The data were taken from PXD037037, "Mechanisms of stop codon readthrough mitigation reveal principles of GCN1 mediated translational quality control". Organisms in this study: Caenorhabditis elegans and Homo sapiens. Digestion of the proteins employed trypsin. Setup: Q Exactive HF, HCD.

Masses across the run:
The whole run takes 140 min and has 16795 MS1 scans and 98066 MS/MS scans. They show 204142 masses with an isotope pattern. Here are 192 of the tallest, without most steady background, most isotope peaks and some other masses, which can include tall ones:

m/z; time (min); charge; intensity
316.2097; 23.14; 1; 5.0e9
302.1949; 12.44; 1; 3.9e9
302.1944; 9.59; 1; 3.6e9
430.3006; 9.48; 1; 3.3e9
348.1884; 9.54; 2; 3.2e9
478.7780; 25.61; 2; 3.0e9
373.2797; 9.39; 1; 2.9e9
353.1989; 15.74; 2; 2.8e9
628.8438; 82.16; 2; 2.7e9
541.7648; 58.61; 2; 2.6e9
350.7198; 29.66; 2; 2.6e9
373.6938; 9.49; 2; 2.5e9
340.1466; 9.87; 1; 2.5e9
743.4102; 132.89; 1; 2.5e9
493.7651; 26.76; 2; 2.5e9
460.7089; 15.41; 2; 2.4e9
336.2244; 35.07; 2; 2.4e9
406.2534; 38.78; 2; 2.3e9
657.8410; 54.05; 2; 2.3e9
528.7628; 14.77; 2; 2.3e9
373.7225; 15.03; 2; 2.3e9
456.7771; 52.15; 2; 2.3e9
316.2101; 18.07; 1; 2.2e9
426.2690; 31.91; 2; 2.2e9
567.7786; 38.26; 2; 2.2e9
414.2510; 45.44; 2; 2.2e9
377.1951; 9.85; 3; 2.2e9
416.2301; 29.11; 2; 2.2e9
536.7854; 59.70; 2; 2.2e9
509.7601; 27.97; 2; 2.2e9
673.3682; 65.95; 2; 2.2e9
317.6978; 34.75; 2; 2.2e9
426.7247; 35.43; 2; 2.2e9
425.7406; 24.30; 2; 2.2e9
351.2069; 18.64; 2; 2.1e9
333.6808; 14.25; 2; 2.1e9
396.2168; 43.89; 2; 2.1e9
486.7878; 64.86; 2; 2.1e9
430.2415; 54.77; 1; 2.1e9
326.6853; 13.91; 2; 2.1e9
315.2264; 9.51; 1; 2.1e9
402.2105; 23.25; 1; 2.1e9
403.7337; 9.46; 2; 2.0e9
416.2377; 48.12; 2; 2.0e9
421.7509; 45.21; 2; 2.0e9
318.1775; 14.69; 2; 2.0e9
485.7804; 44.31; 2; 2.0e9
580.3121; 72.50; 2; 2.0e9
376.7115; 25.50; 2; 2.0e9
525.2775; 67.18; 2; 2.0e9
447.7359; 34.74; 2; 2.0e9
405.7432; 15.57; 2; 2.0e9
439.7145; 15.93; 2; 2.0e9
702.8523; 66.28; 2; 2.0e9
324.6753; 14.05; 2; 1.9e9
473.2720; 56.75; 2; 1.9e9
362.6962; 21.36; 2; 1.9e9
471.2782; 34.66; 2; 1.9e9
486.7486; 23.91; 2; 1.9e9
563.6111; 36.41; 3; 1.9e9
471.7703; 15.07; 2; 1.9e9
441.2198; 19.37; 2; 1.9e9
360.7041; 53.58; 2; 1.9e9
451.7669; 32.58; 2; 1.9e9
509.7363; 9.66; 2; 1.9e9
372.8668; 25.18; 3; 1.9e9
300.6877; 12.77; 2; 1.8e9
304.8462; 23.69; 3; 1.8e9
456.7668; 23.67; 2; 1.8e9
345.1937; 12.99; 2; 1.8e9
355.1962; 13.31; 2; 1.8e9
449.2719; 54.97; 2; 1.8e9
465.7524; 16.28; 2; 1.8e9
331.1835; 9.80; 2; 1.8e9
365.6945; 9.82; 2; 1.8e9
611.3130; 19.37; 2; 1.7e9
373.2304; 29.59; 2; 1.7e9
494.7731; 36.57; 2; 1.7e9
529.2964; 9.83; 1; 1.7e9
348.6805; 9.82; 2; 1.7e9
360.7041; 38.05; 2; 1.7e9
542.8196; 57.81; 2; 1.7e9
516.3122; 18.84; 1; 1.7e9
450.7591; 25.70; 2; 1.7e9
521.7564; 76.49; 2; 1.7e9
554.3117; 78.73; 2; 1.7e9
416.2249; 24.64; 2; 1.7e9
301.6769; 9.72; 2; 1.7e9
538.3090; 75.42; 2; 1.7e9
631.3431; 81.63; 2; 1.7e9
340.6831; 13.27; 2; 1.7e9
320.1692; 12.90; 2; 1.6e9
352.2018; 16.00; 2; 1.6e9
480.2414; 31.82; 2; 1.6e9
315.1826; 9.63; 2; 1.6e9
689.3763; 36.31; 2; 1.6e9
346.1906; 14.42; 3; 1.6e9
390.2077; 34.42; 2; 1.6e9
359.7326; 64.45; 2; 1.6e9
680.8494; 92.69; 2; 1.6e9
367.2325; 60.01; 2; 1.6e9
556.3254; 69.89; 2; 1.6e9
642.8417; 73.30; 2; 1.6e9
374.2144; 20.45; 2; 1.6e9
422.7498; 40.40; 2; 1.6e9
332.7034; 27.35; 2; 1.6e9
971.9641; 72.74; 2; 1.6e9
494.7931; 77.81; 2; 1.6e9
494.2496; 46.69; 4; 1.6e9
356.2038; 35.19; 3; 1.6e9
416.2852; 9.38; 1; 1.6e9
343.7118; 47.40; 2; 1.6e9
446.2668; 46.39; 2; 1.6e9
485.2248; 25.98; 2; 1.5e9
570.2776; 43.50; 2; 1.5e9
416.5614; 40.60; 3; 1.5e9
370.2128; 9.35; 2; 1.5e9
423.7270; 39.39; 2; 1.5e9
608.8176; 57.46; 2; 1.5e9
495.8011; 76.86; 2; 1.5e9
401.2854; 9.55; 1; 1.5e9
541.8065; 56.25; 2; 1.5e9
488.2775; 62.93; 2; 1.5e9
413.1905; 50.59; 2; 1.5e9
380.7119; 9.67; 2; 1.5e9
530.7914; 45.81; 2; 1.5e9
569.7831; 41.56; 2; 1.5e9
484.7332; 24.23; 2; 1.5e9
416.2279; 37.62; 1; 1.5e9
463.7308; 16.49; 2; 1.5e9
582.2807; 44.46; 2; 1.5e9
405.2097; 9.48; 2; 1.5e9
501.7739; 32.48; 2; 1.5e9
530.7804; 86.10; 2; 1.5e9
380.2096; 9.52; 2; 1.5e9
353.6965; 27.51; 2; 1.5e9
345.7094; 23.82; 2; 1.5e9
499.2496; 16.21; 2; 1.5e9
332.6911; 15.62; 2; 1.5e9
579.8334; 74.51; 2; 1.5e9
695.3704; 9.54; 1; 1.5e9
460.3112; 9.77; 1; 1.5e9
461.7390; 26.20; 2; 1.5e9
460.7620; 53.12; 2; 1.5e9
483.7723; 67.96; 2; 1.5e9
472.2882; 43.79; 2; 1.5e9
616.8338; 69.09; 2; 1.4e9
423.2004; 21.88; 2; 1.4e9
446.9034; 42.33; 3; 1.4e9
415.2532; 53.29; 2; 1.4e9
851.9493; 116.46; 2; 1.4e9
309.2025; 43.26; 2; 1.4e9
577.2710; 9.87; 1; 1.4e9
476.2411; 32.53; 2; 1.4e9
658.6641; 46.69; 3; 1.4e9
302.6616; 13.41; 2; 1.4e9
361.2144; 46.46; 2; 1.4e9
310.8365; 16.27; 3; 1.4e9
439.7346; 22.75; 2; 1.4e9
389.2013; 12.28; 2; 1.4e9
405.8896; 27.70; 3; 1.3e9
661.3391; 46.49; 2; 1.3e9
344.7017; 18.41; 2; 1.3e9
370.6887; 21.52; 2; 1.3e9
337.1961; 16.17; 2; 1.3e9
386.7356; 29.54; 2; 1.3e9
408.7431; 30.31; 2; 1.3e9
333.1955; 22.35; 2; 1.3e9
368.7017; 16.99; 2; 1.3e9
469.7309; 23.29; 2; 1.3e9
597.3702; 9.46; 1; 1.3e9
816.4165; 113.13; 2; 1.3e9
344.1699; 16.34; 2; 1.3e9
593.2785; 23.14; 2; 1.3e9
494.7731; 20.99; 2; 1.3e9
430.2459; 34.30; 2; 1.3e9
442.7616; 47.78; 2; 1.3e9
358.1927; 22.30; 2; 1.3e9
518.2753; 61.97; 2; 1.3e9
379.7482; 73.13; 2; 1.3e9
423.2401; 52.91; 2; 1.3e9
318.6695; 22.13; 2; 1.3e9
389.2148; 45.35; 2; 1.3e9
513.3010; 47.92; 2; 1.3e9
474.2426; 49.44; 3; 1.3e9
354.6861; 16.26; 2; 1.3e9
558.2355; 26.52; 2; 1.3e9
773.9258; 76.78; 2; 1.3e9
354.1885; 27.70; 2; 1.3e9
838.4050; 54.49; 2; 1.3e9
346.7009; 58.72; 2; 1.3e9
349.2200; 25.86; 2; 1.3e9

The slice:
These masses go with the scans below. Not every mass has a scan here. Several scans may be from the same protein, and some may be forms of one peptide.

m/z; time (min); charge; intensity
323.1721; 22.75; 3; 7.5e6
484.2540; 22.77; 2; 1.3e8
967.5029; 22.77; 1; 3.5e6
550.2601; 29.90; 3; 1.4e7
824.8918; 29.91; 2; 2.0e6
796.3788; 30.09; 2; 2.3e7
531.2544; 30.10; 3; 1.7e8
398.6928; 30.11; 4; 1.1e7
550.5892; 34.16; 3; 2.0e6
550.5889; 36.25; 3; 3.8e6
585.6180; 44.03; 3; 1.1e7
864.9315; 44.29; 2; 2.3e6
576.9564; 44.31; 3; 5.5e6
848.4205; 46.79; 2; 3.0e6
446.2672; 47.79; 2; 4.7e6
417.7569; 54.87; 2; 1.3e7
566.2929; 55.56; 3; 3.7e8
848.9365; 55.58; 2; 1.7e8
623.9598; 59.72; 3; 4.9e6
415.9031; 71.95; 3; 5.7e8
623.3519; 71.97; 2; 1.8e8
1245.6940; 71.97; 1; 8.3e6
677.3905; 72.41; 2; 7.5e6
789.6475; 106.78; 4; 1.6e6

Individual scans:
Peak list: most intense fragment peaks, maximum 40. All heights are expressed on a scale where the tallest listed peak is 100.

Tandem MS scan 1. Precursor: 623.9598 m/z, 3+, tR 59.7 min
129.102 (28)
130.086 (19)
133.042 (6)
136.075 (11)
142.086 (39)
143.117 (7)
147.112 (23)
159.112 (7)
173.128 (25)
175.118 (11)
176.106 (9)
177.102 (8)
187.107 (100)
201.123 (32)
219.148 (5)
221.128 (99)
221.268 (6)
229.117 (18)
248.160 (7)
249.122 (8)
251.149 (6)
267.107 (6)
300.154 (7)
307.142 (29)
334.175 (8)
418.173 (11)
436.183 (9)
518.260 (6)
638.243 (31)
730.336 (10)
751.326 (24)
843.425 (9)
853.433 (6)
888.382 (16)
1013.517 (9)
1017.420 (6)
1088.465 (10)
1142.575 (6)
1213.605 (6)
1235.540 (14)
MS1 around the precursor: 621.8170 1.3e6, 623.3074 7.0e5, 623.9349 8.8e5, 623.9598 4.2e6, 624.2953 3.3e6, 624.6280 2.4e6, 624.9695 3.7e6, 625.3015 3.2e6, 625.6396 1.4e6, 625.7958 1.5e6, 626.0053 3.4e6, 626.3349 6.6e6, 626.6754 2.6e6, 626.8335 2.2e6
Sequence: TFK[+58.0055]TVFAEHISDEC[+57.0215]K
Confidence: 75%
Runners-up: something unlisted 25%
From: Large ribosomal subunit protein uL3 (RPL3, P39023, Homo sapiens), if the peptide is right
What each peak is:
y1-H2O	129.102
y1-NH3	130.086
imm C(cam)	133.042
y1	147.112
TV-CO internal	173.128
TV internal	201.123
a2	221.128
b2	249.122
HI internal	251.149
y4-H2O^2+	267.107
y2	307.142
FK[+58.0055] internal	334.175
y3-H2O	418.173
y3	436.183
b4-H2O	518.260
y5	638.243
y6	751.326
b7	853.433
y7	888.382
y8	1017.420
y9	1088.465
y10	1235.540

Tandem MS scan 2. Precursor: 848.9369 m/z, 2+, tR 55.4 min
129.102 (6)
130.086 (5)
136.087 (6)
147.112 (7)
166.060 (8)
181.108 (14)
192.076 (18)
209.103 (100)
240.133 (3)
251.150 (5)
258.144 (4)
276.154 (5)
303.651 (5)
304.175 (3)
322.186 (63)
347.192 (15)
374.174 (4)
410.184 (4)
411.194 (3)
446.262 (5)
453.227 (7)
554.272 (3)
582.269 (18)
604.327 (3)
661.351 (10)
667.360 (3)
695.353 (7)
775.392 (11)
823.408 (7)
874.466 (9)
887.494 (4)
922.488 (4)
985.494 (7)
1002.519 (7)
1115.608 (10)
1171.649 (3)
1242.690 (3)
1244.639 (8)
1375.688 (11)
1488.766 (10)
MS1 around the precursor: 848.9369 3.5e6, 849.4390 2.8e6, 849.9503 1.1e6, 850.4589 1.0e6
Sequence: AHLMEIQVNGGTVAEK
Confidence: 99%
Runners-up: none close
From: Large ribosomal subunit protein uL3 (RPL3, P39023, Homo sapiens)
What each peak is:
y1-H2O	129.102
y1-NH3	130.086
y1	147.112
a2	181.108
b2	209.103
HL internal	251.150
y2-H2O	258.144
y2	276.154
b3-H2O	304.175
b3	322.186
y3	347.192
LME internal	374.174
y4	446.262
b4	453.227
a5	554.272
b5	582.269
y6	604.327
y7	661.351
a6	667.360
b6	695.353
y8	775.392
b7	823.408
y9	874.466
b8	922.488
y10-NH3	985.494
y10	1002.519
y11	1115.608
y12	1244.639
y13	1375.688
y14	1488.766

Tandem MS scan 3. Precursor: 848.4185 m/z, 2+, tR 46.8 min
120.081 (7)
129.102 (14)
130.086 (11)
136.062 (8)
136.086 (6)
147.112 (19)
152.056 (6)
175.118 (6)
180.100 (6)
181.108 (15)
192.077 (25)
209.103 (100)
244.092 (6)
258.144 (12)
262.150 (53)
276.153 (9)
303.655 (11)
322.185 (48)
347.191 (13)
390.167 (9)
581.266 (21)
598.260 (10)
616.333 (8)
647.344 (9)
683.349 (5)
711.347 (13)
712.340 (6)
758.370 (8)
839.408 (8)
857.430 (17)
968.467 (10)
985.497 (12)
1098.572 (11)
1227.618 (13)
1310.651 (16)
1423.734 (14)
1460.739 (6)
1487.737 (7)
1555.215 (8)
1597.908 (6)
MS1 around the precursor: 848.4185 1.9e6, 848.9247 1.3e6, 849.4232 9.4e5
Compared with scan 2, this peptide measures about 1.04 Da lighter. Recurring here: scan 2's b2, b3, y1, y2 and y3. Shifted by that mass: that scan's y14 to 1487.737.
Sequence: AHLM[+15.9949]EIQVN[-17.0265]GGTVAEK
Confidence: 70%
Runners-up: something unlisted 30%
From: Large ribosomal subunit protein uL3 (RPL3, P39023, Homo sapiens), if the peptide is right
What each peak is:
y1-H2O	129.102
y1-NH3	130.086
y1	147.112
a2	181.108
b2	209.103
y2-H2O	258.144
y2	276.153
b3	322.185
y3	347.191
LM[+15.9949]E internal	390.167
b5	598.260
a6	683.349
b6	711.347
y8	758.370
b7	839.408
y9	857.430
y10-NH3	968.467
y10	985.497
y11	1098.572
y12	1227.618
y13-CH4SO	1310.651
y14-CH4SO	1423.734
y14	1487.737

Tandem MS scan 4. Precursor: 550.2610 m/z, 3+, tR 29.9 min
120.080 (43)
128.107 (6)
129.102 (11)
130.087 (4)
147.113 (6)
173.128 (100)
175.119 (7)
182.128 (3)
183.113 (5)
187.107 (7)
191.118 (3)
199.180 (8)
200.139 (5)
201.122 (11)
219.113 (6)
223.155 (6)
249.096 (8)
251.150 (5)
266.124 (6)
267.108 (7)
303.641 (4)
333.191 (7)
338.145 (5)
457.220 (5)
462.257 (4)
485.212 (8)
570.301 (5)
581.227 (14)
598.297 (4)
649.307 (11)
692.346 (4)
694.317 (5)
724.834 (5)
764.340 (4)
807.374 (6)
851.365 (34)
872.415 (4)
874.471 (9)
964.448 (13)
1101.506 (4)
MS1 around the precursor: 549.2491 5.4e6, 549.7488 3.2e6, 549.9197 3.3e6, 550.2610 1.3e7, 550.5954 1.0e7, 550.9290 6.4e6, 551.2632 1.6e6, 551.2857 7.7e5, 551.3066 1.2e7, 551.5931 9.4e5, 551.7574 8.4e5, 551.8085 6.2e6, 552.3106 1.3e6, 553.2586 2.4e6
Sequence: TVFAEHISDEC[+57.0215]K[+57.0215]R
Confidence: 70%
Runners-up: something unlisted 30%
From: Large ribosomal subunit protein uL3 (RPL3, P39023, Homo sapiens), if the peptide is right
What each peak is:
imm F	120.080
a2	173.128
y1	175.119
b2-H2O	183.113
FA-CO internal	191.118
b2	201.122
FA internal	219.113
HI-CO internal	223.155
EH-H2O internal	249.096
HI internal	251.150
EH internal	267.108
AEH internal	338.145
FAEH internal	485.212
y4	649.307
y11^2+	724.834
y5	764.340
y6	851.365
y7	964.448
y8	1101.506

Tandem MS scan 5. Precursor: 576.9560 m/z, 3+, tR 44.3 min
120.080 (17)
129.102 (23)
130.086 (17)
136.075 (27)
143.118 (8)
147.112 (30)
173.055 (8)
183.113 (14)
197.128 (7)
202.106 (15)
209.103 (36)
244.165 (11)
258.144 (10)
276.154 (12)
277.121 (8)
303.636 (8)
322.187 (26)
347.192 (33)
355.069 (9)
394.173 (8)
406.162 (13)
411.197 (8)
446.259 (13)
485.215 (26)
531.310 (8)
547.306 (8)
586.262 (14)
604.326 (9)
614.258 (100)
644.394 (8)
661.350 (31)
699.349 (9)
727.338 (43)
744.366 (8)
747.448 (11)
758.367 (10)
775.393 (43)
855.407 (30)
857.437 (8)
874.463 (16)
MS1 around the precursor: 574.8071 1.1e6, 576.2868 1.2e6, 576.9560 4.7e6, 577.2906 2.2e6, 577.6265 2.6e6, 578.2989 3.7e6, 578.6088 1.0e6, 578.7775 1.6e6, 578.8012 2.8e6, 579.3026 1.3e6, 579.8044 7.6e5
Compared with scan 2, the neutral mass is about 31.99 Da heavier. Recurring here: that scan's y1, y2, y3, y4, y6, y7, y8 and y9. Shifted by that mass: scan 2's b4 to 485.215, b5 to 614.258, b6 to 727.338, b7 to 855.407.
Sequence: AHLM[+31.9898]EIQVNGGTVAEK
Confidence: 90%
Runners-up: none close
From: Large ribosomal subunit protein uL3 (RPL3, P39023, Homo sapiens)
What each peak is:
y1-H2O	129.102
y1-NH3	130.086
y1	147.112
b2	209.103
y2-H2O	258.144
y2	276.154
LM[+31.9898] internal	277.121
b3	322.187
y3	347.192
LM[+31.9898]E internal	406.162
y4	446.259
b4	485.215
y5	547.306
a5	586.262
y6	604.326
b5	614.258
y7	661.350
a6	699.349
b6	727.338
y8-NH3	758.367
y8	775.393
b7	855.407
y9-NH3	857.437
y9	874.463

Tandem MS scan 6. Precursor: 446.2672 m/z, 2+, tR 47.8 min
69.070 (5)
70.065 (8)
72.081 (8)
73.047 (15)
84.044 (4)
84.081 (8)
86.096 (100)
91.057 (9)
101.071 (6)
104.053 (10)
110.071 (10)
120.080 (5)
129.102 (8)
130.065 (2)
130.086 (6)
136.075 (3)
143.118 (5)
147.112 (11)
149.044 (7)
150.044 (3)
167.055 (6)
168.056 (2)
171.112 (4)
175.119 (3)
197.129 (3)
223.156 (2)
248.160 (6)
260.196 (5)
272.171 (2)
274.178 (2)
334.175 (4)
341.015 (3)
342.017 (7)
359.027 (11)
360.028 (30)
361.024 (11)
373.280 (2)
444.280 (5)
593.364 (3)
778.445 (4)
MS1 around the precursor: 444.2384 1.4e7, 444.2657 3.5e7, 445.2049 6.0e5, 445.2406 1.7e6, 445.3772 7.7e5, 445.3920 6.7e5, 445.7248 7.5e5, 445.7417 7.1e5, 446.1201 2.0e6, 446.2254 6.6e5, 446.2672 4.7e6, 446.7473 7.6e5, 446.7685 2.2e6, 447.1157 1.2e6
Sequence: IGQGYLIK
Confidence: 99%
Runners-up: none close
From: Large ribosomal subunit protein uL3 (RPL3, P39023, Homo sapiens)
What each peak is:
imm Q-NH3	84.044
imm K-NH3	84.081
imm L/I	86.096
imm Q	101.071
y1-H2O	129.102
y1-NH3	130.086
imm Y	136.075
a2	143.118
y1	147.112
b2	171.112
y2	260.196
GYL internal	334.175
y3	373.280
y5	593.364
y7	778.445

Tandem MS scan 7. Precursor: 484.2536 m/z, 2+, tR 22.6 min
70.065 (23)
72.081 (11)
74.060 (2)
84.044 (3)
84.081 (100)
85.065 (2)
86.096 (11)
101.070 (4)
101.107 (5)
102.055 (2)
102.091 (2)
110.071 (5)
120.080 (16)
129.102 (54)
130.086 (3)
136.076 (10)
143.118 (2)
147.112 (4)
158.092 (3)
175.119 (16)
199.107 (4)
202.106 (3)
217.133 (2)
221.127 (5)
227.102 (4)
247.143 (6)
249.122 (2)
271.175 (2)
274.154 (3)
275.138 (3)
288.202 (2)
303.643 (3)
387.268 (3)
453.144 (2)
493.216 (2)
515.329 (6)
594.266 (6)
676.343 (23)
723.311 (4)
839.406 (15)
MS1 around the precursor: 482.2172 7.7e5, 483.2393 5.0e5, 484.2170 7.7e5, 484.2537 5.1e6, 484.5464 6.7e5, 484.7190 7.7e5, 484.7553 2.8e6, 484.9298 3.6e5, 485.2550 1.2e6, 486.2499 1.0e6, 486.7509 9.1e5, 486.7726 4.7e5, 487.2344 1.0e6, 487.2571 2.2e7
Sequence: KYC[+57.0215]Q[+0.9840]VIR
Confidence: 99%
Runners-up: none close
From: Large ribosomal subunit protein uL3 (RPL3, P39023, Homo sapiens)
What each peak is:
imm V	72.081
imm K-NH3	84.081
imm L/I	86.096
a1	101.107
imm Y	136.076
y1-NH3	158.092
y1	175.119
y2-NH3	271.175
b2-H2O	274.154
b2-NH3	275.138
y2	288.202
y3	387.268
YC[+57.0215]Q[+0.9840] internal	453.144
y5	676.343
y6	839.406

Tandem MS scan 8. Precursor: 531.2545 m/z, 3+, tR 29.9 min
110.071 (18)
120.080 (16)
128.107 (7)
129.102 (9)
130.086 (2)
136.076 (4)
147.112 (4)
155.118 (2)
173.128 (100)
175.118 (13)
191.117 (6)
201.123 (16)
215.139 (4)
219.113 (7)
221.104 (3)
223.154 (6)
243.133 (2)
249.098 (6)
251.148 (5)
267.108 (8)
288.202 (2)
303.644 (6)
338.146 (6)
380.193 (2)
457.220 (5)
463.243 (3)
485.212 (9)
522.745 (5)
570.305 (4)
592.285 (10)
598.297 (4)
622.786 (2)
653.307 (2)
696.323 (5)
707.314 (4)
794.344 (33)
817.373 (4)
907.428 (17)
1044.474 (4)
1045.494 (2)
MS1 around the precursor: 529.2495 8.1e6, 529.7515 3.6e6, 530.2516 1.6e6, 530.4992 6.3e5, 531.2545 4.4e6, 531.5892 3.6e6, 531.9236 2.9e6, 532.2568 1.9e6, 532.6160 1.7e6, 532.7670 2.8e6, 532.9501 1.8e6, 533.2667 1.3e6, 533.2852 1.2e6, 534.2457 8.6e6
Sequence: TVFAEHISDEC[+57.0215]KR
Confidence: 99%
Runners-up: none close
From: Large ribosomal subunit protein uL3 (RPL3, P39023, Homo sapiens)
What each peak is:
imm H	110.071
imm F	120.080
a2	173.128
y1	175.118
FA-CO internal	191.117
b2	201.123
FA internal	219.113
HI-CO internal	223.154
EH-H2O internal	249.098
HI internal	251.148
EH internal	267.108
AEH internal	338.146
EHI internal	380.193
y3	463.243
FAEH internal	485.212
y8^2+	522.745
y4	592.285
y10^2+	622.786
y11^2+	696.323
y5	707.314
y6	794.344
y7	907.428

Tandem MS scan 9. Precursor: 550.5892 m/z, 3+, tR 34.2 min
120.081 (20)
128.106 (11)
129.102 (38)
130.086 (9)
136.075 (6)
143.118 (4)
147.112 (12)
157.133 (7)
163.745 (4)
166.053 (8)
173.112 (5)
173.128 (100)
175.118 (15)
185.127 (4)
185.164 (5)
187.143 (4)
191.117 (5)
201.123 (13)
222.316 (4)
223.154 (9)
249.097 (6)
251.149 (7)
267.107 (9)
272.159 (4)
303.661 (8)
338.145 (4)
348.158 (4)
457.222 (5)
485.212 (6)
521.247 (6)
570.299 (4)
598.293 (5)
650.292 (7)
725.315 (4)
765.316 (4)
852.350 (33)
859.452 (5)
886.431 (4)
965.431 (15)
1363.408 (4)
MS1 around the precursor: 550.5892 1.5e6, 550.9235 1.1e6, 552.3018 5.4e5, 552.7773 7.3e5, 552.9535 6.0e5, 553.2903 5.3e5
Compared with scan 8, the neutral mass is about 58.00 Da heavier. Recurring here: that scan's b2 and y1. Moved by the same mass: that scan's y3 to 521.247, y4 to 650.292, y5 to 765.316, y6 to 852.350, y7 to 965.431.
Sequence: TVFAEHISDEC[+57.0215]K[+58.0055]R
Confidence: 75%
Runners-up: something unlisted 25%
From: Large ribosomal subunit protein uL3 (RPL3, P39023, Homo sapiens), if the peptide is right
What each peak is:
imm F	120.081
a2	173.128
y1	175.118
b2	201.123
HI-CO internal	223.154
EH-H2O internal	249.097
HI internal	251.149
EH internal	267.107
AEH internal	338.145
FAEH internal	485.212
y3	521.247
y4	650.292
y11^2+	725.315
y5	765.316
y6	852.350
y7	965.431

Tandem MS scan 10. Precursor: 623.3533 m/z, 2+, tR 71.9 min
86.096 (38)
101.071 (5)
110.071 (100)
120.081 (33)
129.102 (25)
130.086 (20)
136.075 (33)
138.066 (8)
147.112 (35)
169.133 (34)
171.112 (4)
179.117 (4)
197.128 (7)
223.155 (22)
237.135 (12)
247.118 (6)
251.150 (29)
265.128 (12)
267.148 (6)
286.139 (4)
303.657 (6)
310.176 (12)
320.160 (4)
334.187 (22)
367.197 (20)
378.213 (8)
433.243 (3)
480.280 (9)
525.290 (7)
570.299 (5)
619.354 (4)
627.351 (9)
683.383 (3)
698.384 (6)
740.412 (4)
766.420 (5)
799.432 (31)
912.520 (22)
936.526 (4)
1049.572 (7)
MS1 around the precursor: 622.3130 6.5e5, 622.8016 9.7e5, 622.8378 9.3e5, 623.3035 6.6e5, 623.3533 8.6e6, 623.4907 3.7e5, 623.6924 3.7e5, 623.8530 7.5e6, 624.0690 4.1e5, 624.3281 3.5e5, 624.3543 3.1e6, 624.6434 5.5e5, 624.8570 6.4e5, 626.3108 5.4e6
Sequence: PVHLTAFLGYK
Confidence: 99%
Runners-up: none close
From: Large ribosomal subunit protein uL3 (RPL3, P39023, Homo sapiens) (or a close relative)
What each peak is:
imm L/I	86.096
imm H	110.071
imm F	120.081
y1-H2O	129.102
y1-NH3	130.086
imm Y	136.075
y1	147.112
a2	169.133
LG internal	171.112
b2-H2O	179.117
b2	197.128
HL-CO internal	223.155
VH internal	237.135
HL internal	251.150
y2	310.176
TAF internal	320.160
b3	334.187
y3	367.197
LTAF internal	433.243
y4	480.280
y9^2+	525.290
b6	619.354
y5	627.351
y6	698.384
b7	766.420
y7	799.432
y8	912.520
b9	936.526
y9	1049.572

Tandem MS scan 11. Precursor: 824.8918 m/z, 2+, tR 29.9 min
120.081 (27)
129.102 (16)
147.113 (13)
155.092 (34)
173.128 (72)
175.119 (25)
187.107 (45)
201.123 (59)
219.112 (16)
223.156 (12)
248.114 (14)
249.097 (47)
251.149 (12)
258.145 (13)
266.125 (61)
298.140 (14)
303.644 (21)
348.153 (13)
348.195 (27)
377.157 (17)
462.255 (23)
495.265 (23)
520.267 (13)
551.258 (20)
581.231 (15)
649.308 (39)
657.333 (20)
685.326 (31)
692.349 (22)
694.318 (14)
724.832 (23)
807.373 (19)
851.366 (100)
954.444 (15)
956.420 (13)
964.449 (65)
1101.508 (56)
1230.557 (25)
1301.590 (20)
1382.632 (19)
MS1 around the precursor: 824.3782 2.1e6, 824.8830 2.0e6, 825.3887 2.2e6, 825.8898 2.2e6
Relative to scan 8, the neutral mass is about 57.03 Da heavier. The peaks in common include that scan's b2 and y1. Moved by the same mass, divided by the ion's charge: scan 8's y3 to 520.267, y4 to 649.308, y6 to 851.366, y7 to 964.449, y8^2+ to 551.258.
Sequence: TVFAEHISDEC[+57.0215]K[+57.0215]R
Confidence: 75%
Runners-up: something unlisted 25%
From: Large ribosomal subunit protein uL3 (RPL3, P39023, Homo sapiens), if the peptide is right
What each peak is:
imm F	120.081
a2	173.128
y1	175.119
b2	201.123
FA internal	219.112
HI-CO internal	223.156
HI internal	251.149
FAE internal	348.153
b3	348.195
y3	520.267
y8^2+	551.258
y4	649.308
a6	657.333
b6	685.326
y11^2+	724.832
y6	851.366
y7	964.449
y8	1101.508
y9	1230.557
y10	1301.590

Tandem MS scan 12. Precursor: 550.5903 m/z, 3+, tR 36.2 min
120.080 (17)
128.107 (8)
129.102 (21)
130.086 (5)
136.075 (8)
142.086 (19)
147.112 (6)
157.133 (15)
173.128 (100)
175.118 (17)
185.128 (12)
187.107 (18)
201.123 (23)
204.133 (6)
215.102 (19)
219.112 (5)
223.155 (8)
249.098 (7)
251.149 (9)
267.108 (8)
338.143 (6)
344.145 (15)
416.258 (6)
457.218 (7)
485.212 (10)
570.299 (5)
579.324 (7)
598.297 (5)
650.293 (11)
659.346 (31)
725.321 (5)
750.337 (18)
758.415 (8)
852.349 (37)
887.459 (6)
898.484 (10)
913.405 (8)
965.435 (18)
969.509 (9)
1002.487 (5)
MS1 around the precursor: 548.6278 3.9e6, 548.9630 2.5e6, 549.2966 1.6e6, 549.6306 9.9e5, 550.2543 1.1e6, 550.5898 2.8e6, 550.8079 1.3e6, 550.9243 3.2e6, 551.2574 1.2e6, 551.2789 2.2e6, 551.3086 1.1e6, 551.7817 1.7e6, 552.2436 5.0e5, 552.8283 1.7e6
Sequence: TVFAEHISDEC[+57.0215]K[+58.0055]R
Confidence: 40%
Runners-up: something unlisted 60%
From: Large ribosomal subunit protein uL3 (RPL3, P39023, Homo sapiens), if the peptide is right
What each peak is:
imm F	120.080
a2	173.128
y1	175.118
b2	201.123
FA internal	219.112
HI-CO internal	223.155
EH-H2O internal	249.098
HI internal	251.149
EH internal	267.108
AEH internal	338.143
FAEH internal	485.212
y4	650.293
y11^2+	725.321
y6	852.349
y7	965.435

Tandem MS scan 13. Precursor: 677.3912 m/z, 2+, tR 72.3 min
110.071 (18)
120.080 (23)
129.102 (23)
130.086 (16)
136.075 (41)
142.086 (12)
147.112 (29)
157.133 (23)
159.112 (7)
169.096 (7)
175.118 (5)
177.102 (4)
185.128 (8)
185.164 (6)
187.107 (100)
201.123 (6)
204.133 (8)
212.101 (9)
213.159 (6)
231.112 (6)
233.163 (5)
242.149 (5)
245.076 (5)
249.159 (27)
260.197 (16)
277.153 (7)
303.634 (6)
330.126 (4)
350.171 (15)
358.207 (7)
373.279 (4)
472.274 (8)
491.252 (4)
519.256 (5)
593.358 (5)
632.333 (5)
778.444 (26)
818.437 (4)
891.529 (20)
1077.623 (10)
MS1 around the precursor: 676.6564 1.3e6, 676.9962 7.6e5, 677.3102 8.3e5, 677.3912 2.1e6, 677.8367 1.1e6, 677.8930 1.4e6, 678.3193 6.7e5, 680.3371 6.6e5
Relative to scan 6, the neutral mass is about 462.25 Da heavier. Recurring here: that scan's y1, y2, y3, y5 and y7.
Sequence: IYK[+58.0055]IGQGYLIK
Confidence: 75%
Runners-up: something unlisted 25%
From: Large ribosomal subunit protein uL3 (RPL3, P39023, Homo sapiens), if the peptide is right
What each peak is:
y1-H2O	129.102
y1-NH3	130.086
imm Y	136.075
y1	147.112
a2	249.159
y2	260.197
b2	277.153
y3	373.279
b8^2+	491.252
y5	593.358
y7	778.444
b7	818.437
y8	891.529
y9	1077.623

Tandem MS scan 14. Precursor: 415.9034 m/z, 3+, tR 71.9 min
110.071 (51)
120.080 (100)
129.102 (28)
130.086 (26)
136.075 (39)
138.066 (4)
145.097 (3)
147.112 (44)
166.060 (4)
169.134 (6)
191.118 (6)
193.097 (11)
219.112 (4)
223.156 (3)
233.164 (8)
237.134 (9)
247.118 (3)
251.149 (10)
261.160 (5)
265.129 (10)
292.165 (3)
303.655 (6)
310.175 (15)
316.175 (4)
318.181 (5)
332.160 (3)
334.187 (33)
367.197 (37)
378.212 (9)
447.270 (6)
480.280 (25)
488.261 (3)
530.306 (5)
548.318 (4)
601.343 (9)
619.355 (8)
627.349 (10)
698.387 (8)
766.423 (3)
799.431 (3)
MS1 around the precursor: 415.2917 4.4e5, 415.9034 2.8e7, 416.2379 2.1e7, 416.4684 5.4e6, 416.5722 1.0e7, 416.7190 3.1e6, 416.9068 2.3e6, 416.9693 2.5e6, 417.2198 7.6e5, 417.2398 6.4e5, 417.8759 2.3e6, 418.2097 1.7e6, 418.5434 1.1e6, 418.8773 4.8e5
Same neutral mass as scan 10, in a different charge state and at about the same time. Recurring here: that scan's b7, y1, y2, y3, y4, y5, y6 and y7.
Sequence: PVHLTAFLGYK
Confidence: 99%
Runners-up: none close
From: Large ribosomal subunit protein uL3 (RPL3, P39023, Homo sapiens) (or a close relative)
What each peak is:
imm H	110.071
imm F	120.080
y1-H2O	129.102
y1-NH3	130.086
imm Y	136.075
y1	147.112
a2	169.134
AF-CO internal	191.118
AF internal	219.112
HL-CO internal	223.156
FL-CO internal	233.164
VH internal	237.134
HL internal	251.149
FL internal	261.160
y2-H2O	292.165
y2	310.175
b3-H2O	316.175
FLG internal	318.181
b3	334.187
y3	367.197
b4	447.270
y4	480.280
b5-H2O	530.306
b5	548.318
b6-H2O	601.343
b6	619.355
y5	627.349
y6	698.387
b7	766.423
y7	799.431

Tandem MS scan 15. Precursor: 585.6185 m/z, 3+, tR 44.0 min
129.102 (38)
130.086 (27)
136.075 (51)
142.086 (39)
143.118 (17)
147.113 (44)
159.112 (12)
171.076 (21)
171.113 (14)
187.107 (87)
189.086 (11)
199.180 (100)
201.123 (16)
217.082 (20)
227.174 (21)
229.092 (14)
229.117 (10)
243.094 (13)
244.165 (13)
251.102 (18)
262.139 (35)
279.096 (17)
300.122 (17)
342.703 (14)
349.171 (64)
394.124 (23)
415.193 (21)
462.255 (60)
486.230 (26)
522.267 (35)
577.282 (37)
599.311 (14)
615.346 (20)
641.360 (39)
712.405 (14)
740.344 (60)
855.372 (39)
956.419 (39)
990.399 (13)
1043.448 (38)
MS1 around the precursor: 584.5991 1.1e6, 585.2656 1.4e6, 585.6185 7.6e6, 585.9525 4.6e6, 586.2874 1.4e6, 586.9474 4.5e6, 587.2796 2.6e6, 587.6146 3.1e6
Sequence: LIK[+58.0055]NNASTDYDLSDK
Confidence: 70%
Runners-up: something unlisted 30%
From: Large ribosomal subunit protein uL3 (RPL3, P39023, Homo sapiens), if the peptide is right
What each peak is:
y1-H2O	129.102
y1-NH3	130.086
imm Y	136.075
y1	147.113
ST-H2O internal	171.076
ST internal	189.086
a2	199.180
LS internal	201.123
TD internal	217.082
b2	227.174
NN internal	229.092
DL internal	229.117
DY-CO internal	251.102
y2	262.139
DY internal	279.096
y3	349.171
DYD internal	394.124
K[+58.0055]NN internal	415.193
y4	462.255
K[+58.0055]NNA internal	486.230
y5	577.282
b5	641.360
y6	740.344
y7	855.372
y8	956.419
y9	1043.448

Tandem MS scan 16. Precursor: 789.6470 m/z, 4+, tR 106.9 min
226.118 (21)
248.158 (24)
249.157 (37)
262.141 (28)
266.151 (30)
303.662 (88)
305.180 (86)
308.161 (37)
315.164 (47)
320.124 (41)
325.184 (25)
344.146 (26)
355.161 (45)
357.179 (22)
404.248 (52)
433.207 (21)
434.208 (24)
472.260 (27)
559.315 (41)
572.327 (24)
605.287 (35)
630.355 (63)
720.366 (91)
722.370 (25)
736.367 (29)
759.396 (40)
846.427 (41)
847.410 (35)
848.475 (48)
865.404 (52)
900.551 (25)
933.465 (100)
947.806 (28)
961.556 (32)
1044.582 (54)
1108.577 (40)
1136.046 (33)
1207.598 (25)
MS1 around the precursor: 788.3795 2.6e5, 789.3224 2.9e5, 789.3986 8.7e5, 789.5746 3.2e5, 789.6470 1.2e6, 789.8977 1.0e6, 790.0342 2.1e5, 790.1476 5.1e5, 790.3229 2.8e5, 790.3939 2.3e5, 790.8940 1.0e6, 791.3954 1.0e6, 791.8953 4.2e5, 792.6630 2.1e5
Sequence: SINPLGGFVHYGEVTNDFVM[+15.9949]LKGC[+57.0215]VVGTK at M+1
Confidence: 85%
Runners-up: something unlisted 15%
From: Large ribosomal subunit protein uL3 (RPL3, P39023, Homo sapiens)
What each peak is:
y2	248.158
y3	305.180
b3	315.164
INP internal	325.184
y4	404.248
y7	720.366
y10-CH4SO	1044.582
y10	1108.577

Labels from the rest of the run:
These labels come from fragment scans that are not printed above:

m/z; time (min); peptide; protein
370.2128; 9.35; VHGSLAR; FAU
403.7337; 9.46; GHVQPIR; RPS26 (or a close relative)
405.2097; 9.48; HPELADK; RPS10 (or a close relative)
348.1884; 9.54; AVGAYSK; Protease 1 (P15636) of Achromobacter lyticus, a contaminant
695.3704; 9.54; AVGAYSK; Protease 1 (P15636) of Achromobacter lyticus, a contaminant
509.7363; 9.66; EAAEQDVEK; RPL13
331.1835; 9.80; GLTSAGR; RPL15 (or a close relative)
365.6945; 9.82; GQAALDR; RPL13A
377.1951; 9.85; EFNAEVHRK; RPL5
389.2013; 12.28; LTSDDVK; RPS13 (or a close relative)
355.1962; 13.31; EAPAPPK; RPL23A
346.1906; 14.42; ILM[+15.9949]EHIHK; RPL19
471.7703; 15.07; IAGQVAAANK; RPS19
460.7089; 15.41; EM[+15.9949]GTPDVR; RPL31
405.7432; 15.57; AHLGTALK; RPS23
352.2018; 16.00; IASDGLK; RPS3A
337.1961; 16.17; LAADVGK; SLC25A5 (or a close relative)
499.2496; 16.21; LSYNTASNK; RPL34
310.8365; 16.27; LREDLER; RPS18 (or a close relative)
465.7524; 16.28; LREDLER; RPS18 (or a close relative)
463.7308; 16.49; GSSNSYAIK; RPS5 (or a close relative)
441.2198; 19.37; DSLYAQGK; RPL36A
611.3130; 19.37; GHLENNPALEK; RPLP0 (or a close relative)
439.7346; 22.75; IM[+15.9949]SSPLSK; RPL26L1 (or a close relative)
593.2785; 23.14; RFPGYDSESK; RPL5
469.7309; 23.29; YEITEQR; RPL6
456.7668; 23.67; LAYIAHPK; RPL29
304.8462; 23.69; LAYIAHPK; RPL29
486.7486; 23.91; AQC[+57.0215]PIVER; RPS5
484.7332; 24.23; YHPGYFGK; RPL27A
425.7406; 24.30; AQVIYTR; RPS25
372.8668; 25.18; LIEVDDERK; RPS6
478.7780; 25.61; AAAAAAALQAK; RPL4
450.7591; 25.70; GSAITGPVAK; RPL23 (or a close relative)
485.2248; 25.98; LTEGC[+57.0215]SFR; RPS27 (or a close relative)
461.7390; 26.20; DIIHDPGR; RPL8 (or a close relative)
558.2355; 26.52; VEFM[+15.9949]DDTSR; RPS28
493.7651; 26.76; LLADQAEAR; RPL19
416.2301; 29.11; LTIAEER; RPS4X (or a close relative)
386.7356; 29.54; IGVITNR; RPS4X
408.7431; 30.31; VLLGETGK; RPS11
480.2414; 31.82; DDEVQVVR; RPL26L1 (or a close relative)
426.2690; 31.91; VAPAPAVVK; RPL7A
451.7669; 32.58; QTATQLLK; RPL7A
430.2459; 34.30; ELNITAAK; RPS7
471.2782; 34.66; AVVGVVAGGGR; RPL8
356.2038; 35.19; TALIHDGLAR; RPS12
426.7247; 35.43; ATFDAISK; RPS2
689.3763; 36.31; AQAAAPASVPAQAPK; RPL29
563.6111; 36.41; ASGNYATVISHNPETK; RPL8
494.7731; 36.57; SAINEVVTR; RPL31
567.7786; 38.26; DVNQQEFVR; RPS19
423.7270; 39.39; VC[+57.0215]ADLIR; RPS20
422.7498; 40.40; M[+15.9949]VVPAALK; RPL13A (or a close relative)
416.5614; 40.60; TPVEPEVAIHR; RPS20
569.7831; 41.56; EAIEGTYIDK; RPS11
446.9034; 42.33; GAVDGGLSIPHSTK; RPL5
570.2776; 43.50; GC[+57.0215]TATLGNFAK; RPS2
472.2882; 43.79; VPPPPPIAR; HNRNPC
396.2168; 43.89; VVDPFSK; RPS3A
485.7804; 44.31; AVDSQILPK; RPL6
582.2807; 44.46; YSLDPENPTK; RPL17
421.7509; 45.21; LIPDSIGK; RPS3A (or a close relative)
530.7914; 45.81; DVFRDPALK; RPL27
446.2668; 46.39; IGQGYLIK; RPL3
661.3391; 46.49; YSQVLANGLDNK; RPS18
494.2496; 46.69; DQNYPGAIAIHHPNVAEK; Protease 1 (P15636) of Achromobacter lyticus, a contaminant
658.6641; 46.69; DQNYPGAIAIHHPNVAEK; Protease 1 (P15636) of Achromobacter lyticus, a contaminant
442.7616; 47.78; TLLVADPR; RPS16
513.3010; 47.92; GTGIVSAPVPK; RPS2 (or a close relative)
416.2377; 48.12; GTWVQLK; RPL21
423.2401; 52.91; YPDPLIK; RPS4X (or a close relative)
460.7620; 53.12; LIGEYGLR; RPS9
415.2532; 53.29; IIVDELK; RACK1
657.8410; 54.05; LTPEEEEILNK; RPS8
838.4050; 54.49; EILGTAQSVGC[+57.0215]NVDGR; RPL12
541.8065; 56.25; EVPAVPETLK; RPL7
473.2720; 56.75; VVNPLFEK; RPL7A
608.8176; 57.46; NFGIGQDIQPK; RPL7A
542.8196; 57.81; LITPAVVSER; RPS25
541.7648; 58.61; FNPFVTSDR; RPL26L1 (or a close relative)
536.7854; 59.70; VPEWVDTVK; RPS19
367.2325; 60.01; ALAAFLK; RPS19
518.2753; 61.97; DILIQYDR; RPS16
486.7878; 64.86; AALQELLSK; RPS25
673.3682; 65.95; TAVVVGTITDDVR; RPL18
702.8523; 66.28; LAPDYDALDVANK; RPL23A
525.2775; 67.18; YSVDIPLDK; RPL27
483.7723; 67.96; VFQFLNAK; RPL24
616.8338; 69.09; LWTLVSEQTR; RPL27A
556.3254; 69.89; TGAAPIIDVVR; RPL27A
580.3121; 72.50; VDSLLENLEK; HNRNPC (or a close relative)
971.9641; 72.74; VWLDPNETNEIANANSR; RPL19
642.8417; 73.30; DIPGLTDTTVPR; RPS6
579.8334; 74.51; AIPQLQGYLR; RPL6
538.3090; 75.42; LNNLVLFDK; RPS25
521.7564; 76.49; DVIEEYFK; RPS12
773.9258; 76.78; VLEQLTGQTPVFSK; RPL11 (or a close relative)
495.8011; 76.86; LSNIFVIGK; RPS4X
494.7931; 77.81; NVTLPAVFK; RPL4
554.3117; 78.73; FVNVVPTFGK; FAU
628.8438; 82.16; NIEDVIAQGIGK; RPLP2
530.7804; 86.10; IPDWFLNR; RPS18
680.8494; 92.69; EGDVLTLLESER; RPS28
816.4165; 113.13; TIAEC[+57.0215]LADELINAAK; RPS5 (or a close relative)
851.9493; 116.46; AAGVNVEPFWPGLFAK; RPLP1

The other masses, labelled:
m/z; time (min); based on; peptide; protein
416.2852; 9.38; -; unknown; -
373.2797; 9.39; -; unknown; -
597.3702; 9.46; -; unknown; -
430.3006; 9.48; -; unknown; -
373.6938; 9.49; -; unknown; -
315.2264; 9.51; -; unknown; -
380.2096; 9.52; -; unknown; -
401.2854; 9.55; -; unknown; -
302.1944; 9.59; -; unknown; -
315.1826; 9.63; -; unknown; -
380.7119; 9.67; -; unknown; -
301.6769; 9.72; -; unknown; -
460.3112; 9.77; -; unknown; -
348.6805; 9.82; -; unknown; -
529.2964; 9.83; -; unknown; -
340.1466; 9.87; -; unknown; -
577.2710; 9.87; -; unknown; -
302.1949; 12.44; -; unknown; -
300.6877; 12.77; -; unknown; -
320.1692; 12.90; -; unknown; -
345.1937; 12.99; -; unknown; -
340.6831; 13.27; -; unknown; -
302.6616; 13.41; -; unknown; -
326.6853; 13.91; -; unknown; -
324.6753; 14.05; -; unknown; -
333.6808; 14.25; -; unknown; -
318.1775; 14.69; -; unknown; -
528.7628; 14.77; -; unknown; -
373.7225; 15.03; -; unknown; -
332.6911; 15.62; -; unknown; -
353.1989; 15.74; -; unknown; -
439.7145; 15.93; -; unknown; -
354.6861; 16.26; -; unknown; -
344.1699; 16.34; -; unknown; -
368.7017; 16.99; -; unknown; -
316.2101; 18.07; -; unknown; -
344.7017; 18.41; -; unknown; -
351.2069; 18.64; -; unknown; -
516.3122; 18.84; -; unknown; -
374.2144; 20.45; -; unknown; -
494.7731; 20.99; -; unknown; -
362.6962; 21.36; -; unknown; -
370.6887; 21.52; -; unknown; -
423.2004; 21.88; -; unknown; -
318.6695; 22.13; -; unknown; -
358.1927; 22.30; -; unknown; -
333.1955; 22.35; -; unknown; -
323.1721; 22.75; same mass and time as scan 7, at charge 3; KYC[+57.0215]Q[+0.9840]VIR; RPL3
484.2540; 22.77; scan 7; KYC[+57.0215]Q[+0.9840]VIR; RPL3
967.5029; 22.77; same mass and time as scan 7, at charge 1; KYC[+57.0215]Q[+0.9840]VIR; RPL3
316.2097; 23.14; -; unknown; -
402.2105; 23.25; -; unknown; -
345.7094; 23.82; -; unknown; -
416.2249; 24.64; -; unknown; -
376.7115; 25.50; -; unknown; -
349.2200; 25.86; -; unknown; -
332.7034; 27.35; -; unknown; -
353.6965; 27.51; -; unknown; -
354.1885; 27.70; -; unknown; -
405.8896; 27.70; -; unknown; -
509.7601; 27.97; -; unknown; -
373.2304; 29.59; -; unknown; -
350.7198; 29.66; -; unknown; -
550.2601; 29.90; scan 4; TVFAEHISDEC[+57.0215]K[+57.0215]R (uncertain); RPL3, if the peptide is right
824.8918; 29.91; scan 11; TVFAEHISDEC[+57.0215]K[+57.0215]R (uncertain); RPL3, if the peptide is right
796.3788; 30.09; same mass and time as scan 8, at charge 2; TVFAEHISDEC[+57.0215]KR; RPL3
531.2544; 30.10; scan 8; TVFAEHISDEC[+57.0215]KR; RPL3
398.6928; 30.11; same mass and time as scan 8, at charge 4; TVFAEHISDEC[+57.0215]KR; RPL3
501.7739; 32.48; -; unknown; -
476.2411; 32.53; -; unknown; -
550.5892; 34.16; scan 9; TVFAEHISDEC[+57.0215]K[+58.0055]R (uncertain); RPL3, if the peptide is right
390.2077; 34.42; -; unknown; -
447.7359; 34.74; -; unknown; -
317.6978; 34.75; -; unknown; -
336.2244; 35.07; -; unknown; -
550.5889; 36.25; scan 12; TVFAEHISDEC[+57.0215]K[+58.0055]R (only a guess); RPL3, if the peptide is right
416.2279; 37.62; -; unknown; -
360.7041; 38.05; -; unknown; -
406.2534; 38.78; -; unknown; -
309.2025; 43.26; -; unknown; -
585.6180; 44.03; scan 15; LIK[+58.0055]NNASTDYDLSDK (uncertain); RPL3, if the peptide is right
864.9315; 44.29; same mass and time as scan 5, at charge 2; AHLM[+31.9898]EIQVNGGTVAEK; RPL3
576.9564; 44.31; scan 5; AHLM[+31.9898]EIQVNGGTVAEK; RPL3
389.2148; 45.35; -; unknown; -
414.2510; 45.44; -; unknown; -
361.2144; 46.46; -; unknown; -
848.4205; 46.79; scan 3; AHLM[+15.9949]EIQVN[-17.0265]GGTVAEK (uncertain); RPL3, if the peptide is right
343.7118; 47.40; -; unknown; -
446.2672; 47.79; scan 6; IGQGYLIK; RPL3
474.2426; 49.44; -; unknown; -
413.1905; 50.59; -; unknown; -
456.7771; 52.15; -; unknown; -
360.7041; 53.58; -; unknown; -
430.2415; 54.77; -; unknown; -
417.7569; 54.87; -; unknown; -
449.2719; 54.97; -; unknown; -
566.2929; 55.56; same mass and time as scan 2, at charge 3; AHLMEIQVNGGTVAEK; RPL3
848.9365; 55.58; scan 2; AHLMEIQVNGGTVAEK; RPL3
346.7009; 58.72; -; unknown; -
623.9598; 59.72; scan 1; TFK[+58.0055]TVFAEHISDEC[+57.0215]K (uncertain); RPL3, if the peptide is right
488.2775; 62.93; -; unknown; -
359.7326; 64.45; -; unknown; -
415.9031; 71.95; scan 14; PVHLTAFLGYK; RPL3 (or a close relative)
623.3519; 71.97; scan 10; PVHLTAFLGYK; RPL3 (or a close relative)
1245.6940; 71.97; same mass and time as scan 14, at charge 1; PVHLTAFLGYK; RPL3 (or a close relative)
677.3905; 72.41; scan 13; IYK[+58.0055]IGQGYLIK (uncertain); RPL3, if the peptide is right
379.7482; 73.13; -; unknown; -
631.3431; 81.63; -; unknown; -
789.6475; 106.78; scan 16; SINPLGGFVHYGEVTNDFVM[+15.9949]LKGC[+57.0215]VVGTK at M+1; RPL3
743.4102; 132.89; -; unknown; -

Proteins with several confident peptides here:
- Scans 2, 5, 6, 7, 8, 10, 14 and 16: 6 peptides of Large ribosomal subunit protein uL3 (RPL3, P39023, Homo sapiens). These scans cover residues 40-50, 104-116, 155-161, 178-193, 287-294 and 313-341 of its 403 residues. 1 of the peptides could also come from a close relative. Scans 1, 3, 4, 9, 11, 12, 13 and 15 may belong here too.